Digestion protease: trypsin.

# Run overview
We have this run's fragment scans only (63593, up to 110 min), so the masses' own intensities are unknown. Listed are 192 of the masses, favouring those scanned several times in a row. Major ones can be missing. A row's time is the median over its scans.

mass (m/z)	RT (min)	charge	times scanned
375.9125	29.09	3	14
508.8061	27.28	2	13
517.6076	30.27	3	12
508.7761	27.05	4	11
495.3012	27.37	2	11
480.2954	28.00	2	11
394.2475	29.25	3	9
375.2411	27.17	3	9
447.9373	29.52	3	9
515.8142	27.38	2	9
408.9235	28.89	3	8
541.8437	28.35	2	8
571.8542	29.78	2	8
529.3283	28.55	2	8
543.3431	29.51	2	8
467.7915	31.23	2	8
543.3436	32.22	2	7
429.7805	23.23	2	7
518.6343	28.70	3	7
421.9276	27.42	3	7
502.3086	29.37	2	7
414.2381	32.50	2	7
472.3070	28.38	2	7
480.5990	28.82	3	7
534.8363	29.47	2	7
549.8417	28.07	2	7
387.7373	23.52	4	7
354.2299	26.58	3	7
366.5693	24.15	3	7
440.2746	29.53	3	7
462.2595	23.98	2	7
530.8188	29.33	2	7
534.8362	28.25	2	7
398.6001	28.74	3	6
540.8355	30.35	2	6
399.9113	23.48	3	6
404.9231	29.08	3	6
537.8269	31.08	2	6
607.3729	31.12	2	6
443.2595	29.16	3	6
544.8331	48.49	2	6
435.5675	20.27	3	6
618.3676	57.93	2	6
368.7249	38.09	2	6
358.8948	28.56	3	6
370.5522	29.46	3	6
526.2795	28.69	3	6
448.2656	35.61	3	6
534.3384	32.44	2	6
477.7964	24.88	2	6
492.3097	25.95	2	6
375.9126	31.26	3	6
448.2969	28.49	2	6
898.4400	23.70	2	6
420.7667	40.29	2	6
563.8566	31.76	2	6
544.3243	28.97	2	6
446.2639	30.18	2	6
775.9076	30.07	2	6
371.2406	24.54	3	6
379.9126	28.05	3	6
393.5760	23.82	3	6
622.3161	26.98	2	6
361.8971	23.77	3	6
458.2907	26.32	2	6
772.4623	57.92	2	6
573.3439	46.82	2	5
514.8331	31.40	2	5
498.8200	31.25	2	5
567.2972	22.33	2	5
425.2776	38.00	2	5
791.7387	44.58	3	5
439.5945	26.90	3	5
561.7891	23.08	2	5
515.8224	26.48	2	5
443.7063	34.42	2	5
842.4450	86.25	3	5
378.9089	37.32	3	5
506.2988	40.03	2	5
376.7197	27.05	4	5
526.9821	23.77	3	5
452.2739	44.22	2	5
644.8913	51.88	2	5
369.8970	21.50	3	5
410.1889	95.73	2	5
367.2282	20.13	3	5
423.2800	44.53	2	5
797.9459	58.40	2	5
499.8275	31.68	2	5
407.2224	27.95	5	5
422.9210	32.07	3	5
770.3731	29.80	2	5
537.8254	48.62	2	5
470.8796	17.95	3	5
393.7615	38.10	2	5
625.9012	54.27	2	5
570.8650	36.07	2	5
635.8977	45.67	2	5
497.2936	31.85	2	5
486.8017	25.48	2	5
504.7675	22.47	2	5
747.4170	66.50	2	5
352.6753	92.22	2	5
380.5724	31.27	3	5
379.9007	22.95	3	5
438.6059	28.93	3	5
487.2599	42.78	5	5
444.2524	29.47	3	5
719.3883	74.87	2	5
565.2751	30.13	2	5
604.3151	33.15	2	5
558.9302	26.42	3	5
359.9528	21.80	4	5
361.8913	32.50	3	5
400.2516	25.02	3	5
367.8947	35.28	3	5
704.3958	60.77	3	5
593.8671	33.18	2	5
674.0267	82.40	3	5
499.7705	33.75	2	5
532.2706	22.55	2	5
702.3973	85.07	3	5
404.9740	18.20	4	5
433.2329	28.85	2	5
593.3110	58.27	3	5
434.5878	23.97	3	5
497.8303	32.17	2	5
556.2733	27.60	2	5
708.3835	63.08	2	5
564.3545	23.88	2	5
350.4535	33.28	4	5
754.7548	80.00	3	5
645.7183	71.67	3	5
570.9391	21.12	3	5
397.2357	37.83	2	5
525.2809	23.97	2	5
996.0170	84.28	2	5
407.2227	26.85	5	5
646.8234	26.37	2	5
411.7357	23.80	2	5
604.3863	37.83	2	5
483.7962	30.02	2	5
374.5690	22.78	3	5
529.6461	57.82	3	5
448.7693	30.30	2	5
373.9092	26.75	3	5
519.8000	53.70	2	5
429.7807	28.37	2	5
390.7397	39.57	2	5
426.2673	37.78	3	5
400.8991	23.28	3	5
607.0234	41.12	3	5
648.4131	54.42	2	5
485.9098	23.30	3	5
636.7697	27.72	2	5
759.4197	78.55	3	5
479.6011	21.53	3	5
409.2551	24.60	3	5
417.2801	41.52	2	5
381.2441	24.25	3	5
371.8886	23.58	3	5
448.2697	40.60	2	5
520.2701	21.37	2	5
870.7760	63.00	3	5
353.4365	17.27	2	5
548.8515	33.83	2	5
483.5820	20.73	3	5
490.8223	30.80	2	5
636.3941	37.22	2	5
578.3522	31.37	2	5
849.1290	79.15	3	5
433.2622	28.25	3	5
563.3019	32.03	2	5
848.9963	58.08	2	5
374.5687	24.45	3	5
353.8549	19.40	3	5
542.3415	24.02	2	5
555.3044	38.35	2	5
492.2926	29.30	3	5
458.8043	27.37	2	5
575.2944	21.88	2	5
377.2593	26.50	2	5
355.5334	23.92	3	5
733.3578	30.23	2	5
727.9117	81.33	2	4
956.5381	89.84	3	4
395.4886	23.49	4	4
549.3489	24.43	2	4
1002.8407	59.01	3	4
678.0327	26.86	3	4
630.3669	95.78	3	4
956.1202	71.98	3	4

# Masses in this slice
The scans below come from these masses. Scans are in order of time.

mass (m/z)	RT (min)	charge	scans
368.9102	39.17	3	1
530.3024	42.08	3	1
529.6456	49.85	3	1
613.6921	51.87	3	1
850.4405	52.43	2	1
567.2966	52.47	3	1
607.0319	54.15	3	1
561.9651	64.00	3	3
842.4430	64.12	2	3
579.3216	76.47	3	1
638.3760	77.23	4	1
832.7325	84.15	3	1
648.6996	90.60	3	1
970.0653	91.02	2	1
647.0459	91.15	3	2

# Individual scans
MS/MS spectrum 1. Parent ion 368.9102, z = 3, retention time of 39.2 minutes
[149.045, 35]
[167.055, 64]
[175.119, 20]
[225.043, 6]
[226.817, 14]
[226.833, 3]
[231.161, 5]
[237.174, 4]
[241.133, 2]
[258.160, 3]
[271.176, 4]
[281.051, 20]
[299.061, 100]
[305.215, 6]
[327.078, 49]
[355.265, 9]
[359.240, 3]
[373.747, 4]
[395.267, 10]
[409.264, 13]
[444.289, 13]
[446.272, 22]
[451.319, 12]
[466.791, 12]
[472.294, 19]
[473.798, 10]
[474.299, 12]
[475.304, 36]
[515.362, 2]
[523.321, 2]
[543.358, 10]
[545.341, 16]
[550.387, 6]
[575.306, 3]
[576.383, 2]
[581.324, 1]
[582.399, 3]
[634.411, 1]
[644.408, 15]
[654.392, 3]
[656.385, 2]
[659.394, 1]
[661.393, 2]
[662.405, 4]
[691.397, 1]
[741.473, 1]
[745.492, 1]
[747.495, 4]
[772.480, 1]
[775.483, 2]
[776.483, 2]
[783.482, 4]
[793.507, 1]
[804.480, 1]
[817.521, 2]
Rank 1: [TMTpro]-RVVSALR
Estimated confidence: probable, 95%
Peak annotations: 175.119 (y_1+), 359.240 (y_3+), 446.272 (y_4+), 545.341 (y_5+), 644.408 (y_6+), 231.161 (b_1++), 373.747 (b_4++), 817.521 (b_5+), 409.264 (b_5++), 271.176 (y_2-NH3+), 543.358 (b_2-NH3+), 305.215 (whole tag)

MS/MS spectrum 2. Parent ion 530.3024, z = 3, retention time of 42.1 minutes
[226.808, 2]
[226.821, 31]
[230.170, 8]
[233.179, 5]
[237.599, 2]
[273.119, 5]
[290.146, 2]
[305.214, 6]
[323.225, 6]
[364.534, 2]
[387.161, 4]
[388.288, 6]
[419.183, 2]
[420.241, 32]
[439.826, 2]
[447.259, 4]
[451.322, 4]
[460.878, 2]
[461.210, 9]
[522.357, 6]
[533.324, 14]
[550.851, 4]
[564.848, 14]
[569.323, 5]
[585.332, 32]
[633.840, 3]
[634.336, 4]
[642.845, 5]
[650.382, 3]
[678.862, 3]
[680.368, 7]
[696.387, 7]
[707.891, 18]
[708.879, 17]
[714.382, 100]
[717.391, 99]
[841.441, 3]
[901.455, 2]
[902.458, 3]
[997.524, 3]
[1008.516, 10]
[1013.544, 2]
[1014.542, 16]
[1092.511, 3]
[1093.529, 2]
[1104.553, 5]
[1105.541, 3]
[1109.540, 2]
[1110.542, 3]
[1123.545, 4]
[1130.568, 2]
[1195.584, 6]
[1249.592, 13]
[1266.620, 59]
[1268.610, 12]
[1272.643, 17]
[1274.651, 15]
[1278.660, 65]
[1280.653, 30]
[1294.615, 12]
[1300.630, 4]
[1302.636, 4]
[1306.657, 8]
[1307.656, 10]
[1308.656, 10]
Rank 1: [TMTpro]-DLYK[TMTpro]GNDR
Estimated confidence: confident, 99%
Peak annotations: 290.146 (y_2+), 461.210 (y_4+), 447.259 (y_5++), 585.332 (y_7++), 420.241 (b_1+), 533.324 (b_2+), 696.387 (b_3+), 564.848 (b_4++), 650.382 (b_6++), 707.891 (b_7++), 273.119 (y_2-NH3+), 387.161 (y_3-NH3+), 305.214 (whole tag)

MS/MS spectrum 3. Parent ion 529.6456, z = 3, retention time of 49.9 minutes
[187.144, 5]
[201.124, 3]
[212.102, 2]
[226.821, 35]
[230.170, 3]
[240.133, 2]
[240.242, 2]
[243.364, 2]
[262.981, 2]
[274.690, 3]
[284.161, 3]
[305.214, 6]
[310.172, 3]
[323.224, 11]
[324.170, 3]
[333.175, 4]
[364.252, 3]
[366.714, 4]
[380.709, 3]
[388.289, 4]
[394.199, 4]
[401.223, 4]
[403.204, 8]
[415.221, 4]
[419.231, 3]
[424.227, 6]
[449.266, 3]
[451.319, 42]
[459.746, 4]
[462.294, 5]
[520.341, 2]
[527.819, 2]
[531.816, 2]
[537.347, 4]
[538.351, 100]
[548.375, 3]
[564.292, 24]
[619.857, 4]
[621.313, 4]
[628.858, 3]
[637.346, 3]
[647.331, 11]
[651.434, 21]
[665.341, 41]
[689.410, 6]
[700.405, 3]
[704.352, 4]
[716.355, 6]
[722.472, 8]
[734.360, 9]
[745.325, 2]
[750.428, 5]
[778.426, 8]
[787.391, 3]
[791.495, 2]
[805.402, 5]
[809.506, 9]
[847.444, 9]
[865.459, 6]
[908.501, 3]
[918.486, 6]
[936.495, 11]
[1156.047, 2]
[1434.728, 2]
Rank 1: [TMTpro]-SGDTLSAISK[TMTpro]
Estimated confidence: confident, 99%
Peak annotations: 451.319 (y_1+), 538.351 (y_2+), 651.434 (y_3+), 722.472 (y_4+), 809.506 (y_5+), 449.266 (b_2+), 564.292 (b_3+), 665.341 (b_4+), 778.426 (b_5+), 865.459 (b_6+), 936.495 (b_7+), 520.341 (y_2-H2O+), 791.495 (y_5-H2O+), 647.331 (b_4-H2O+), 847.444 (b_6-H2O+), 918.486 (b_7-H2O+), 364.252 (a_1+), 637.346 (a_4+), 750.428 (a_5+), 908.501 (a_7+), 201.124 (internal LS), 305.214 (whole tag)

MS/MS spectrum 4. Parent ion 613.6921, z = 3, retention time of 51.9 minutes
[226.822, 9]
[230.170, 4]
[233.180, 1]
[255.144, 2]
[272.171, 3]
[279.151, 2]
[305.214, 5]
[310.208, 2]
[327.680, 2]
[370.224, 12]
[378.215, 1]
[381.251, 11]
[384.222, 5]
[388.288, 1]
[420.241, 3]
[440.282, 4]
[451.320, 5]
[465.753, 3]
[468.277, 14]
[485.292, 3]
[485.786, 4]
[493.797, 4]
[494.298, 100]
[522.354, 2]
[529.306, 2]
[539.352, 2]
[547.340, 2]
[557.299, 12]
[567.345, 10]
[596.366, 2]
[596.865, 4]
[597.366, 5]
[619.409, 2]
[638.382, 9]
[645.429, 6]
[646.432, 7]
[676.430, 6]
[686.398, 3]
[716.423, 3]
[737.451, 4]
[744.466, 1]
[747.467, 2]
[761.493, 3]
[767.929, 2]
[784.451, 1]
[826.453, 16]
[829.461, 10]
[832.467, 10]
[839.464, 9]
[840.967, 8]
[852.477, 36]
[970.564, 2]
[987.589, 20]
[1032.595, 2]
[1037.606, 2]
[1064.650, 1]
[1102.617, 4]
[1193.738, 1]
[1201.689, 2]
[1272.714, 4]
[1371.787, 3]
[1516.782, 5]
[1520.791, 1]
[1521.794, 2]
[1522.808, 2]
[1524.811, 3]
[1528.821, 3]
Rank 1: [TMTpro]-YVAVDPEGK[TMTpro]PR
Estimated confidence: confident, 99%
Peak annotations: 272.171 (y_2+), 761.493 (y_4+), 381.251 (y_4++), 987.589 (y_6+), 494.298 (y_6++), 1102.617 (y_7+), 1201.689 (y_8+), 1272.714 (y_9+), 1371.787 (y_10+), 686.398 (y_10++), 468.277 (b_1+), 567.345 (b_2+), 638.382 (b_3+), 737.451 (b_4+), 852.477 (b_5+), 784.451 (b_9++), 255.144 (y_2-NH3+), 744.466 (y_4-NH3+), 970.564 (y_6-NH3+), 485.292 (y_6-H2O++), 485.786 (y_6-NH3++), 440.282 (a_1+), 539.352 (a_2+), 716.423 (internal PEGK[TMTpro]), 305.214 (whole tag)

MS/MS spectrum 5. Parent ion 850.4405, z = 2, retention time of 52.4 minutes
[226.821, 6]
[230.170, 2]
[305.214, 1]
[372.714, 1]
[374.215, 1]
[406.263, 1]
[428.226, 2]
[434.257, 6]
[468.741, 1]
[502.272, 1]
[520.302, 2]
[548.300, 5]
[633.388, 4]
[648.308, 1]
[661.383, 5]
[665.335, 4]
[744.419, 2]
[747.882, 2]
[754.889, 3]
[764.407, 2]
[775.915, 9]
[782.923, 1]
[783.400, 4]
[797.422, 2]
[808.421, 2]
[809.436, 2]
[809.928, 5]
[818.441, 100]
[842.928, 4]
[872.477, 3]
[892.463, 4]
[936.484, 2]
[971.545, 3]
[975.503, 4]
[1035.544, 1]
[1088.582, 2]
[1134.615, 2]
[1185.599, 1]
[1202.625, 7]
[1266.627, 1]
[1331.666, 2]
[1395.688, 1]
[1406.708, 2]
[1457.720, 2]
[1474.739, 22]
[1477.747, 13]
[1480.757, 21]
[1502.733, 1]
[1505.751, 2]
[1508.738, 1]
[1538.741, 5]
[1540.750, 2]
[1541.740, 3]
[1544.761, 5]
Rank 1: [TMTpro]-ENLM[Oxidation]QVYQQAR
Estimated confidence: probable, 90%
Peak annotations: 374.215 (y_3+), 502.272 (y_4+), 665.335 (y_5+), 764.407 (y_6+), 892.463 (y_7+), 1266.627 (y_10+), 434.257 (b_1+), 548.300 (b_2+), 661.383 (b_3+), 808.421 (b_4+), 936.484 (b_5+), 1035.544 (b_6+), 648.308 (y_5-NH3+), 975.503 (y_8-CH4SO+), 1088.582 (y_9-CH4SO+), 1202.625 (y_10-CH4SO+), 744.419 (b_4-CH4SO+), 872.477 (b_5-CH4SO+), 971.545 (b_6-CH4SO+), 1134.615 (b_7-CH4SO+), 1508.738 (b_10-NH3+), 406.263 (a_1+), 520.302 (a_2+), 633.388 (a_3+), 818.441 (prec-CH4SO++), 305.214 (whole tag)

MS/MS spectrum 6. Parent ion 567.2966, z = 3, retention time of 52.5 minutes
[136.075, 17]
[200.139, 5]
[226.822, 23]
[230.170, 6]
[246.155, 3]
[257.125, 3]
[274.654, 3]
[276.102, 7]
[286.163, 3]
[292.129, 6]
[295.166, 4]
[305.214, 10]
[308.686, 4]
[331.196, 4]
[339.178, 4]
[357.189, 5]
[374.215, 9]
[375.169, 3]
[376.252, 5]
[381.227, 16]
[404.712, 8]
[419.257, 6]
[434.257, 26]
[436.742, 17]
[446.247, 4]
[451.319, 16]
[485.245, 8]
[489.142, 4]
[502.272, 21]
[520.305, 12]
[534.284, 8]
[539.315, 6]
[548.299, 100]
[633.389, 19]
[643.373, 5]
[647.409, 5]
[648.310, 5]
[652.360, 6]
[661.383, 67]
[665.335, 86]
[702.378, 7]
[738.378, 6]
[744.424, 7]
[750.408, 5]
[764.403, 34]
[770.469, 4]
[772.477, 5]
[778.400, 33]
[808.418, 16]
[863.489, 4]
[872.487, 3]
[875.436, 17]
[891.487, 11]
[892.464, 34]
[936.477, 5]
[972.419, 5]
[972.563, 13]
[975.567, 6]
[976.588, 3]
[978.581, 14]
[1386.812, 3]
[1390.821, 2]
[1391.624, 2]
The same neutral mass as scan 5, at another charge and at about the same time. The peaks in common include that scan's b_3+, b_4+, b_5+, y_3+, y_4+, y_5+, y_6+ and y_7+.
Rank 1: [TMTpro]-ENLM[Oxidation]QVYQQAR
Estimated confidence: confident, 99%
Peak annotations: 246.155 (y_2+), 374.215 (y_3+), 502.272 (y_4+), 665.335 (y_5+), 764.403 (y_6+), 892.464 (y_7+), 434.257 (b_1+), 548.299 (b_2+), 661.383 (b_3+), 808.418 (b_4+), 936.477 (b_5+), 357.189 (y_3-NH3+), 485.245 (y_4-NH3+), 648.310 (y_5-NH3+), 875.436 (y_7-NH3+), 643.373 (b_3-H2O+), 744.424 (b_4-CH4SO+), 520.305 (a_2+), 633.389 (a_3+), 257.125 (internal QQ), 276.102 (internal M[Oxidation]Q), 292.129 (internal YQ), 375.169 (internal NLM[Oxidation]), 136.075 (immonium Y), 305.214 (whole tag)

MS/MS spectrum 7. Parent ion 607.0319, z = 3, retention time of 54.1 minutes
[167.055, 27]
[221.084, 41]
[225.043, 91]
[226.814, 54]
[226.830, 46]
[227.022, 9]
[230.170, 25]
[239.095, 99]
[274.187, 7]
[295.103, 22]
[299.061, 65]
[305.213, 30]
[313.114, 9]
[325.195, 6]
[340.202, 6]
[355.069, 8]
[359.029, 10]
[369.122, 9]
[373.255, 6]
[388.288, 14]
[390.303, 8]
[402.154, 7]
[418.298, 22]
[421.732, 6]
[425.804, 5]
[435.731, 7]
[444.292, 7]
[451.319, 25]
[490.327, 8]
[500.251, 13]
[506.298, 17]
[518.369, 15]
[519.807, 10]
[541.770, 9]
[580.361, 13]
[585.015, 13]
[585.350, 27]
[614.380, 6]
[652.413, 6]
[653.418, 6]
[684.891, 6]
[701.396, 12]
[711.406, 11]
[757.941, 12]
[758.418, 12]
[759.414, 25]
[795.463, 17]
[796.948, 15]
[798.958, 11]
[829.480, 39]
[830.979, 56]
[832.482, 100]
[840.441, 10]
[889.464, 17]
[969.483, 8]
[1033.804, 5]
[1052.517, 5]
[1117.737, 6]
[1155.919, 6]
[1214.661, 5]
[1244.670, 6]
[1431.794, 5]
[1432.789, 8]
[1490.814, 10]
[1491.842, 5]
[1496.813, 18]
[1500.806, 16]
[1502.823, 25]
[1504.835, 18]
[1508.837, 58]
Rank 1: [TMTpro]-IK[TMTpro]EEMEK[TMTpro]
Estimated confidence: probable, 85%
Peak annotations: 451.319 (y_1+), 580.361 (y_2+), 711.406 (y_3+), 840.441 (y_4+), 969.483 (y_5+), 701.396 (y_6++), 418.298 (b_1+), 425.804 (b_2++), 490.327 (b_3++), 684.891 (b_6++), 390.303 (a_1+), 305.213 (whole tag)

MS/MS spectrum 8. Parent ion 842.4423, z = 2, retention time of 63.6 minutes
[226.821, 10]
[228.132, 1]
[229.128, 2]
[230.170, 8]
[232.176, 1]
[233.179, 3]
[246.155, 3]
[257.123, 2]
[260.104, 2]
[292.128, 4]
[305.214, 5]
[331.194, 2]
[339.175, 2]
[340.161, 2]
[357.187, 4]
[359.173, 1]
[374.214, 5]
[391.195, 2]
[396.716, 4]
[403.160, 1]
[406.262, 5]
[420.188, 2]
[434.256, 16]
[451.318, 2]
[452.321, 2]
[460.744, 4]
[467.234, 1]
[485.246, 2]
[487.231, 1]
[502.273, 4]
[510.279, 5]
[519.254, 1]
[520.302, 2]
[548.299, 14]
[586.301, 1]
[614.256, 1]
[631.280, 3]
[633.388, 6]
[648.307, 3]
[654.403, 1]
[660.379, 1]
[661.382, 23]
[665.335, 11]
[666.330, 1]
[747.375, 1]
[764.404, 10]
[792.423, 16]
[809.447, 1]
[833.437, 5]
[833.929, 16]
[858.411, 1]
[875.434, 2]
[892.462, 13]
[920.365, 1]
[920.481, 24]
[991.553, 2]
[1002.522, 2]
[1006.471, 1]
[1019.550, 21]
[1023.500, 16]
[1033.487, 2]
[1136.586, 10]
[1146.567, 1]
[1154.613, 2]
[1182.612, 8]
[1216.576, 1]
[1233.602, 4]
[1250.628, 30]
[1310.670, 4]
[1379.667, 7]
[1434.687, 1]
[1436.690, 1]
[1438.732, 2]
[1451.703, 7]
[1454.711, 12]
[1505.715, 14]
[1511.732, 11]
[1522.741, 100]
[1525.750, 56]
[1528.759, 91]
Relative to scan 5, the neutral mass is about 16.00 Da lighter. Recurring here: that scan's b_1+, b_2+, b_3+, y_3+, y_4+, y_5+, y_6+ and y_7+. Moved by the same mass: scan 5's b_4+ to 792.423, b_5+ to 920.481, b_6+ to 1019.550, y_10+ to 1250.628.
Rank 1: [TMTpro]-ENLMQVYQQAR
Estimated confidence: confident, 99%
Peak annotations: 246.155 (y_2+), 374.214 (y_3+), 502.273 (y_4+), 665.335 (y_5+), 764.404 (y_6+), 892.462 (y_7+), 1023.500 (y_8+), 1136.586 (y_9+), 1250.628 (y_10+), 434.256 (b_1+), 548.299 (b_2+), 661.382 (b_3+), 792.423 (b_4+), 920.481 (b_5+), 1019.550 (b_6+), 1182.612 (b_7+), 1310.670 (b_8+), 1438.732 (b_9+), 229.128 (y_2-NH3+), 357.187 (y_3-NH3+), 485.246 (y_4-NH3+), 648.307 (y_5-NH3+), 747.375 (y_6-NH3+), 875.434 (y_7-NH3+), 1006.471 (y_8-NH3+), 1233.602 (y_10-NH3+), 1002.522 (b_6-NH3+), 406.262 (a_1+), 520.302 (a_2+), 633.388 (a_3+), 991.553 (a_6+), 1154.613 (a_7+), 833.437 (prec-H2O++), 833.929 (prec-NH3++), 228.132 (internal NL), 257.123 (internal QQ), 260.104 (internal MQ), 292.128 (internal YQ), 359.173 (internal NLM), 391.195 (internal QVY), 420.188 (internal YQQ), 487.231 (internal NLMQ), 519.254 (internal QVYQ), 305.214 (whole tag)

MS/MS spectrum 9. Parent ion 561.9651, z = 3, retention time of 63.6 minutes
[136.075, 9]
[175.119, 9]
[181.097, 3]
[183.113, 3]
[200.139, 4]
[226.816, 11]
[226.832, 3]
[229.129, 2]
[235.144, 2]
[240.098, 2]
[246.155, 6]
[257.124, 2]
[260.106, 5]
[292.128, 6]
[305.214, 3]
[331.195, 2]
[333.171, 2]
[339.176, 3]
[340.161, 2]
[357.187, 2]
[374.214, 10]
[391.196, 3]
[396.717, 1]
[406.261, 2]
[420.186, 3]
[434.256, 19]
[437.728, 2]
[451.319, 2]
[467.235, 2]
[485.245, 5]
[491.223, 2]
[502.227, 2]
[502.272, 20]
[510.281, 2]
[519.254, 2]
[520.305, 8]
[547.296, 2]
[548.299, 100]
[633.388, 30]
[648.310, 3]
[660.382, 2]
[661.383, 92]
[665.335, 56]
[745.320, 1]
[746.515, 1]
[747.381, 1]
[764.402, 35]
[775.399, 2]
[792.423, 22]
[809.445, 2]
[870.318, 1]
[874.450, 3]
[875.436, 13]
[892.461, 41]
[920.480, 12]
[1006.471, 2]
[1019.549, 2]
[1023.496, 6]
Same neutral mass as scan 8, at another charge and at about the same time. Recurring here: scan 8's b_6+, y_2+, y_3+, y_4+, y_5+, y_6+, y_7+ and y_8+.
Rank 1: [TMTpro]-ENLMQVYQQAR
Estimated confidence: confident, 99%
Peak annotations: 175.119 (y_1+), 246.155 (y_2+), 374.214 (y_3+), 502.272 (y_4+), 665.335 (y_5+), 333.171 (y_5++), 764.402 (y_6+), 892.461 (y_7+), 1023.496 (y_8+), 434.256 (b_1+), 548.299 (b_2+), 661.383 (b_3+), 792.423 (b_4+), 920.480 (b_5+), 1019.549 (b_6+), 229.129 (y_2-NH3+), 357.187 (y_3-NH3+), 485.245 (y_4-NH3+), 648.310 (y_5-NH3+), 747.381 (y_6-NH3+), 875.436 (y_7-NH3+), 1006.471 (y_8-NH3+), 775.399 (b_4-NH3+), 406.261 (a_1+), 520.305 (a_2+), 633.388 (a_3+), 257.124 (internal QQ), 260.106 (internal MQ), 292.128 (internal YQ), 391.196 (internal QVY), 420.186 (internal YQQ), 491.223 (internal YQQA), 519.254 (internal QVYQ), 136.075 (immonium Y), 305.214 (whole tag)

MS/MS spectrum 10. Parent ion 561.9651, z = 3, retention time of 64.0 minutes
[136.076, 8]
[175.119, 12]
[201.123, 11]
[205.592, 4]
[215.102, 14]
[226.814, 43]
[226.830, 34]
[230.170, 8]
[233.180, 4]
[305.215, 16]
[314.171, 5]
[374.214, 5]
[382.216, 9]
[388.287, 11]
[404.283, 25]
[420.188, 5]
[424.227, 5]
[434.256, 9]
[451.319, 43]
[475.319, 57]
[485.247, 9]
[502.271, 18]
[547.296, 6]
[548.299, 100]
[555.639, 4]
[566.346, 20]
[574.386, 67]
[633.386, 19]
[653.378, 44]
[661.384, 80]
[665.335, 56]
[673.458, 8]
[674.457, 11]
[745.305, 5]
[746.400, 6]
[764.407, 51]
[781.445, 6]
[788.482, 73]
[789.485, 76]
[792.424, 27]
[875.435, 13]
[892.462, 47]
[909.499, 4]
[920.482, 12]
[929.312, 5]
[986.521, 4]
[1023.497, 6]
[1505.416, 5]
Same precursor as scan 9 and at about the same time. Recurring here: that scan's b_5+, y_1+, y_3+, y_4+, y_5+, y_6+, y_7+ and y_8+.
Rank 1: [TMTpro]-ENLMQVYQQAR
Estimated confidence: confident, 99%
Peak annotations: 175.119 (y_1+), 374.214 (y_3+), 502.271 (y_4+), 665.335 (y_5+), 764.407 (y_6+), 892.462 (y_7+), 1023.497 (y_8+), 434.256 (b_1+), 548.299 (b_2+), 661.384 (b_3+), 792.424 (b_4+), 920.482 (b_5+), 485.247 (y_4-NH3+), 875.435 (y_7-NH3+), 633.386 (a_3+), 420.188 (internal YQQ), 136.076 (immonium Y), 305.215 (whole tag)

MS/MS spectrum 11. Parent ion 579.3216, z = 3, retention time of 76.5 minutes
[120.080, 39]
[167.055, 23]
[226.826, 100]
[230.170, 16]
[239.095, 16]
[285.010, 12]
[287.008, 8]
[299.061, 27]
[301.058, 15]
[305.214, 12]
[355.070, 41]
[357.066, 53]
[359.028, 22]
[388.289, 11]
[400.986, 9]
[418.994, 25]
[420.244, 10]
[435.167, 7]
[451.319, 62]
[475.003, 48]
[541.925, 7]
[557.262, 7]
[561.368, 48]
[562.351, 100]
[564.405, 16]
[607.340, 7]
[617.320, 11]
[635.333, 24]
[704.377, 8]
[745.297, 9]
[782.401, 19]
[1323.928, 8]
Rank 1: [TMTpro]-DQSFFNELK[TMTpro]
Estimated confidence: confident, 99%
Peak annotations: 451.319 (y_1+), 564.405 (y_2+), 420.244 (b_1+), 635.333 (b_3+), 782.401 (b_4+), 617.320 (b_3-H2O+), 607.340 (a_3+), 120.080 (immonium F), 305.214 (whole tag)

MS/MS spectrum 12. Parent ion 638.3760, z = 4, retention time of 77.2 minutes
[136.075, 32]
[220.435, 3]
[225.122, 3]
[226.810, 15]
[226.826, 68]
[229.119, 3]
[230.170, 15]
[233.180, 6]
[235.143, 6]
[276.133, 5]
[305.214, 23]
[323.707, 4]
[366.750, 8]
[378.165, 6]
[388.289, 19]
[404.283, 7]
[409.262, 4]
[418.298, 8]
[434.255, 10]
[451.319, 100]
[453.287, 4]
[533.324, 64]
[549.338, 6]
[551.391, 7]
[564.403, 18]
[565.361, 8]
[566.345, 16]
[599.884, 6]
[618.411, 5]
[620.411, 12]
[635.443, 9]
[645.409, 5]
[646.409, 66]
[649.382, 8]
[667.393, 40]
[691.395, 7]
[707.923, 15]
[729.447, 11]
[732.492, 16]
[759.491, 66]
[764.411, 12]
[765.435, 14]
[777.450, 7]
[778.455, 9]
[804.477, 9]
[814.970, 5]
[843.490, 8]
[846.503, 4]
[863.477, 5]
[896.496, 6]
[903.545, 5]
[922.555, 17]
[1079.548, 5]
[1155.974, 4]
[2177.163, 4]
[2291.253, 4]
Rank 1: [TMTpro]-VEIIYVDSEK[TMTpro]VTDK[TMTpro]
Estimated confidence: confident, 99%
Peak annotations: 451.319 (y_1+), 566.345 (y_2+), 667.393 (y_3+), 599.884 (y_5++), 707.923 (y_7++), 765.435 (y_8++), 814.970 (y_9++), 896.496 (y_10++), 404.283 (b_1+), 533.324 (b_2+), 646.409 (b_3+), 759.491 (b_4+), 922.555 (b_5+), 649.382 (y_3-H2O+), 618.411 (a_3+), 378.165 (internal YVD), 764.411 (internal DSEK[TMTpro]), 136.075 (immonium Y), 305.214 (whole tag)

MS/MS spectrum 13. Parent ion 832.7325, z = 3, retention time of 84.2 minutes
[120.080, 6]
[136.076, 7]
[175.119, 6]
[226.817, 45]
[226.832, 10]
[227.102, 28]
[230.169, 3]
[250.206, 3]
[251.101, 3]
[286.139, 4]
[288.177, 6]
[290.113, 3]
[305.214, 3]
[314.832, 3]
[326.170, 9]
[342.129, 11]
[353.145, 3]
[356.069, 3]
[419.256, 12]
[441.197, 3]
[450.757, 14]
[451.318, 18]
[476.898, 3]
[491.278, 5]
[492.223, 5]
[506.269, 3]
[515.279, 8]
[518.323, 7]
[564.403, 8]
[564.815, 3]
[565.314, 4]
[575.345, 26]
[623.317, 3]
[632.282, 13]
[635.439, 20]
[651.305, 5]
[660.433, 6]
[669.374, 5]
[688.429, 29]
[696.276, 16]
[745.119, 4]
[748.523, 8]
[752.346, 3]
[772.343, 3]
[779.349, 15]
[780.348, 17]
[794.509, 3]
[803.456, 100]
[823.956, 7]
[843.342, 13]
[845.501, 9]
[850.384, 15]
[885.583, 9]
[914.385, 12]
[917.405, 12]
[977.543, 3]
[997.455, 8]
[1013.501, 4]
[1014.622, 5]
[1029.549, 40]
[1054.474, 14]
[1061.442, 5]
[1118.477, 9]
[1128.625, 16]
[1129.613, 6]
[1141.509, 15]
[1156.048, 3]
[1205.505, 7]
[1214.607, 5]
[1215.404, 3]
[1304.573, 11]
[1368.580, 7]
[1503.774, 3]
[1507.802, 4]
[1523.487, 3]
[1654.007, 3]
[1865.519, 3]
Rank 1: [TMTpro]-NVGIDPEVYSGFAFGM[Oxidation]GMER
Estimated confidence: probable, 95%
Peak annotations: 175.119 (y_1+), 492.223 (y_4+), 696.276 (y_6+), 843.342 (y_7+), 914.385 (y_8+), 1061.442 (y_9+), 1118.477 (y_10+), 1205.505 (y_11+), 1368.580 (y_12+), 419.256 (b_1+), 518.323 (b_2+), 575.345 (b_3+), 688.429 (b_4+), 803.456 (b_5+), 1029.549 (b_7+), 1128.625 (b_8+), 632.282 (y_6-CH4SO+), 779.349 (y_7-CH4SO+), 850.384 (y_8-CH4SO+), 997.455 (y_9-CH4SO+), 1054.474 (y_10-CH4SO+), 1141.509 (y_11-CH4SO+), 1304.573 (y_12-CH4SO+), 660.433 (a_4+), 227.102 (internal PE), 251.101 (internal YS), 286.139 (internal GID), 326.170 (internal IDP), 342.129 (internal DPE), 441.197 (internal DPEV), 120.080 (immonium F), 136.076 (immonium Y), 305.214 (whole tag)

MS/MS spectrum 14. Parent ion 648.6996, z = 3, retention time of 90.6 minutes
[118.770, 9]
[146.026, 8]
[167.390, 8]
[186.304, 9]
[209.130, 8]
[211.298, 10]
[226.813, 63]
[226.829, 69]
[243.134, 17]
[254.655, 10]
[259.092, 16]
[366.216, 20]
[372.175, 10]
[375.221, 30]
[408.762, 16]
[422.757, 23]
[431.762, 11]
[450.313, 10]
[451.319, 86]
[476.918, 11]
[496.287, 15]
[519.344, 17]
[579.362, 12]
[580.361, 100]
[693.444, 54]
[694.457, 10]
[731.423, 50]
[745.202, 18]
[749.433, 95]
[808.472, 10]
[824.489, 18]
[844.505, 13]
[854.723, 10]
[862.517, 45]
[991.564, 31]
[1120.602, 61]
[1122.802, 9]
Rank 1: [TMTpro]-TLETLEEMLEK[TMTpro]
Estimated confidence: confident, 99%
Peak annotations: 451.319 (y_1+), 580.361 (y_2+), 693.444 (y_3+), 824.489 (y_4+), 519.344 (b_2+), 749.433 (b_4+), 862.517 (b_5+), 991.564 (b_6+), 1120.602 (b_7+), 731.423 (b_4-H2O+), 844.505 (b_5-H2O+), 243.134 (internal LE), 259.092 (internal EE), 372.175 (internal LEE)

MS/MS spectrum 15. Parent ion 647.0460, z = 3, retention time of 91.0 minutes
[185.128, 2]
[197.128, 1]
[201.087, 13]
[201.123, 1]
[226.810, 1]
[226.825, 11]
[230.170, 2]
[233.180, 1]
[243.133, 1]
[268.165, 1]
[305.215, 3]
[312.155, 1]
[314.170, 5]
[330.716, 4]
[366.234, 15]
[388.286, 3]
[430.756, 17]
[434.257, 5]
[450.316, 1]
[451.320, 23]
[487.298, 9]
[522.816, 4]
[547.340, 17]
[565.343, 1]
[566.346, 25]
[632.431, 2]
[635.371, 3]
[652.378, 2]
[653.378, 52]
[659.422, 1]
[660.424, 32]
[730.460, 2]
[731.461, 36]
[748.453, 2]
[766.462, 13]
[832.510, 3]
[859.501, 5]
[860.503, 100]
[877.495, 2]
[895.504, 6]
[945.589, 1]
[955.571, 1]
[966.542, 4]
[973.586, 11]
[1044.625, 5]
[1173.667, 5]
Rank 1: [TMTpro]-ELLAEIAELSDK[TMTpro]
Estimated confidence: confident, 99%
Peak annotations: 451.320 (y_1+), 566.346 (y_2+), 653.378 (y_3+), 766.462 (y_4+), 895.504 (y_5+), 966.542 (y_6+), 434.257 (b_1+), 547.340 (b_2+), 660.424 (b_3+), 731.461 (b_4+), 860.503 (b_5+), 973.586 (b_6+), 1044.625 (b_7+), 1173.667 (b_8+), 635.371 (y_3-H2O+), 748.453 (y_4-H2O+), 877.495 (y_5-H2O+), 955.571 (b_6-H2O+), 632.431 (a_3+), 832.510 (a_5+), 945.589 (a_6+), 185.128 (internal LA), 201.087 (internal AE), 201.123 (internal LS), 243.133 (internal EI), 314.170 (internal LAE), 305.215 (whole tag)

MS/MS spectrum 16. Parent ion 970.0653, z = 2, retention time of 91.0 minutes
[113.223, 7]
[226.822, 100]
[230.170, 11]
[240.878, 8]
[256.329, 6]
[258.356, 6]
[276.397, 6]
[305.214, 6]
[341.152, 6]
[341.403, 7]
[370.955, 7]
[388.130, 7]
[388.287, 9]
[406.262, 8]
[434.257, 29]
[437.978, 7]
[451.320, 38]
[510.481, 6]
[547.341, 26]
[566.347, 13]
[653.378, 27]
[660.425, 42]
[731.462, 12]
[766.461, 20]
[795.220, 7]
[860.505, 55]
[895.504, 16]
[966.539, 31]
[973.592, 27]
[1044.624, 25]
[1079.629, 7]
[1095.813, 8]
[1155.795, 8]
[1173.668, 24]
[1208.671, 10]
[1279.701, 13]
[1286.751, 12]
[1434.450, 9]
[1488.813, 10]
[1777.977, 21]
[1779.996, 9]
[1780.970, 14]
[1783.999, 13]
The same neutral mass as scan 15, in a different charge state and at about the same time. Recurring here: scan 15's b_7+, b_8+, y_1+, y_2+, y_3+, y_4+, y_5+ and y_6+.
Rank 1: [TMTpro]-ELLAEIAELSDK[TMTpro]
Estimated confidence: confident, 99%
Peak annotations: 451.320 (y_1+), 566.347 (y_2+), 653.378 (y_3+), 766.461 (y_4+), 895.504 (y_5+), 966.539 (y_6+), 1079.629 (y_7+), 1208.671 (y_8+), 1279.701 (y_9+), 434.257 (b_1+), 547.341 (b_2+), 660.425 (b_3+), 731.462 (b_4+), 860.505 (b_5+), 973.592 (b_6+), 1044.624 (b_7+), 1173.668 (b_8+), 1286.751 (b_9+), 1488.813 (b_11+), 406.262 (a_1+), 305.214 (whole tag)

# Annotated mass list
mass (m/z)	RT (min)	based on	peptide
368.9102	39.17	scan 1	[TMTpro]-RVVSALR
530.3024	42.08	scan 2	[TMTpro]-DLYK[TMTpro]GNDR
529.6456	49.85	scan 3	[TMTpro]-SGDTLSAISK[TMTpro]
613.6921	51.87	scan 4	[TMTpro]-YVAVDPEGK[TMTpro]PR
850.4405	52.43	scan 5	[TMTpro]-ENLM[Oxidation]QVYQQAR
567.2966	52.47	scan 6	[TMTpro]-ENLM[Oxidation]QVYQQAR
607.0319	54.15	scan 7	[TMTpro]-IK[TMTpro]EEMEK[TMTpro]
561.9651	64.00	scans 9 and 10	[TMTpro]-ENLMQVYQQAR
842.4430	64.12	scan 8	[TMTpro]-ENLMQVYQQAR
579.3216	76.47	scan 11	[TMTpro]-DQSFFNELK[TMTpro]
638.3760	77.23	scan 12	[TMTpro]-VEIIYVDSEK[TMTpro]VTDK[TMTpro]
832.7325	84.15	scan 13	[TMTpro]-NVGIDPEVYSGFAFGM[Oxidation]GMER
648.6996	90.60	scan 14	[TMTpro]-TLETLEEMLEK[TMTpro]
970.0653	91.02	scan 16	[TMTpro]-ELLAEIAELSDK[TMTpro]
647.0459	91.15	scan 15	[TMTpro]-ELLAEIAELSDK[TMTpro]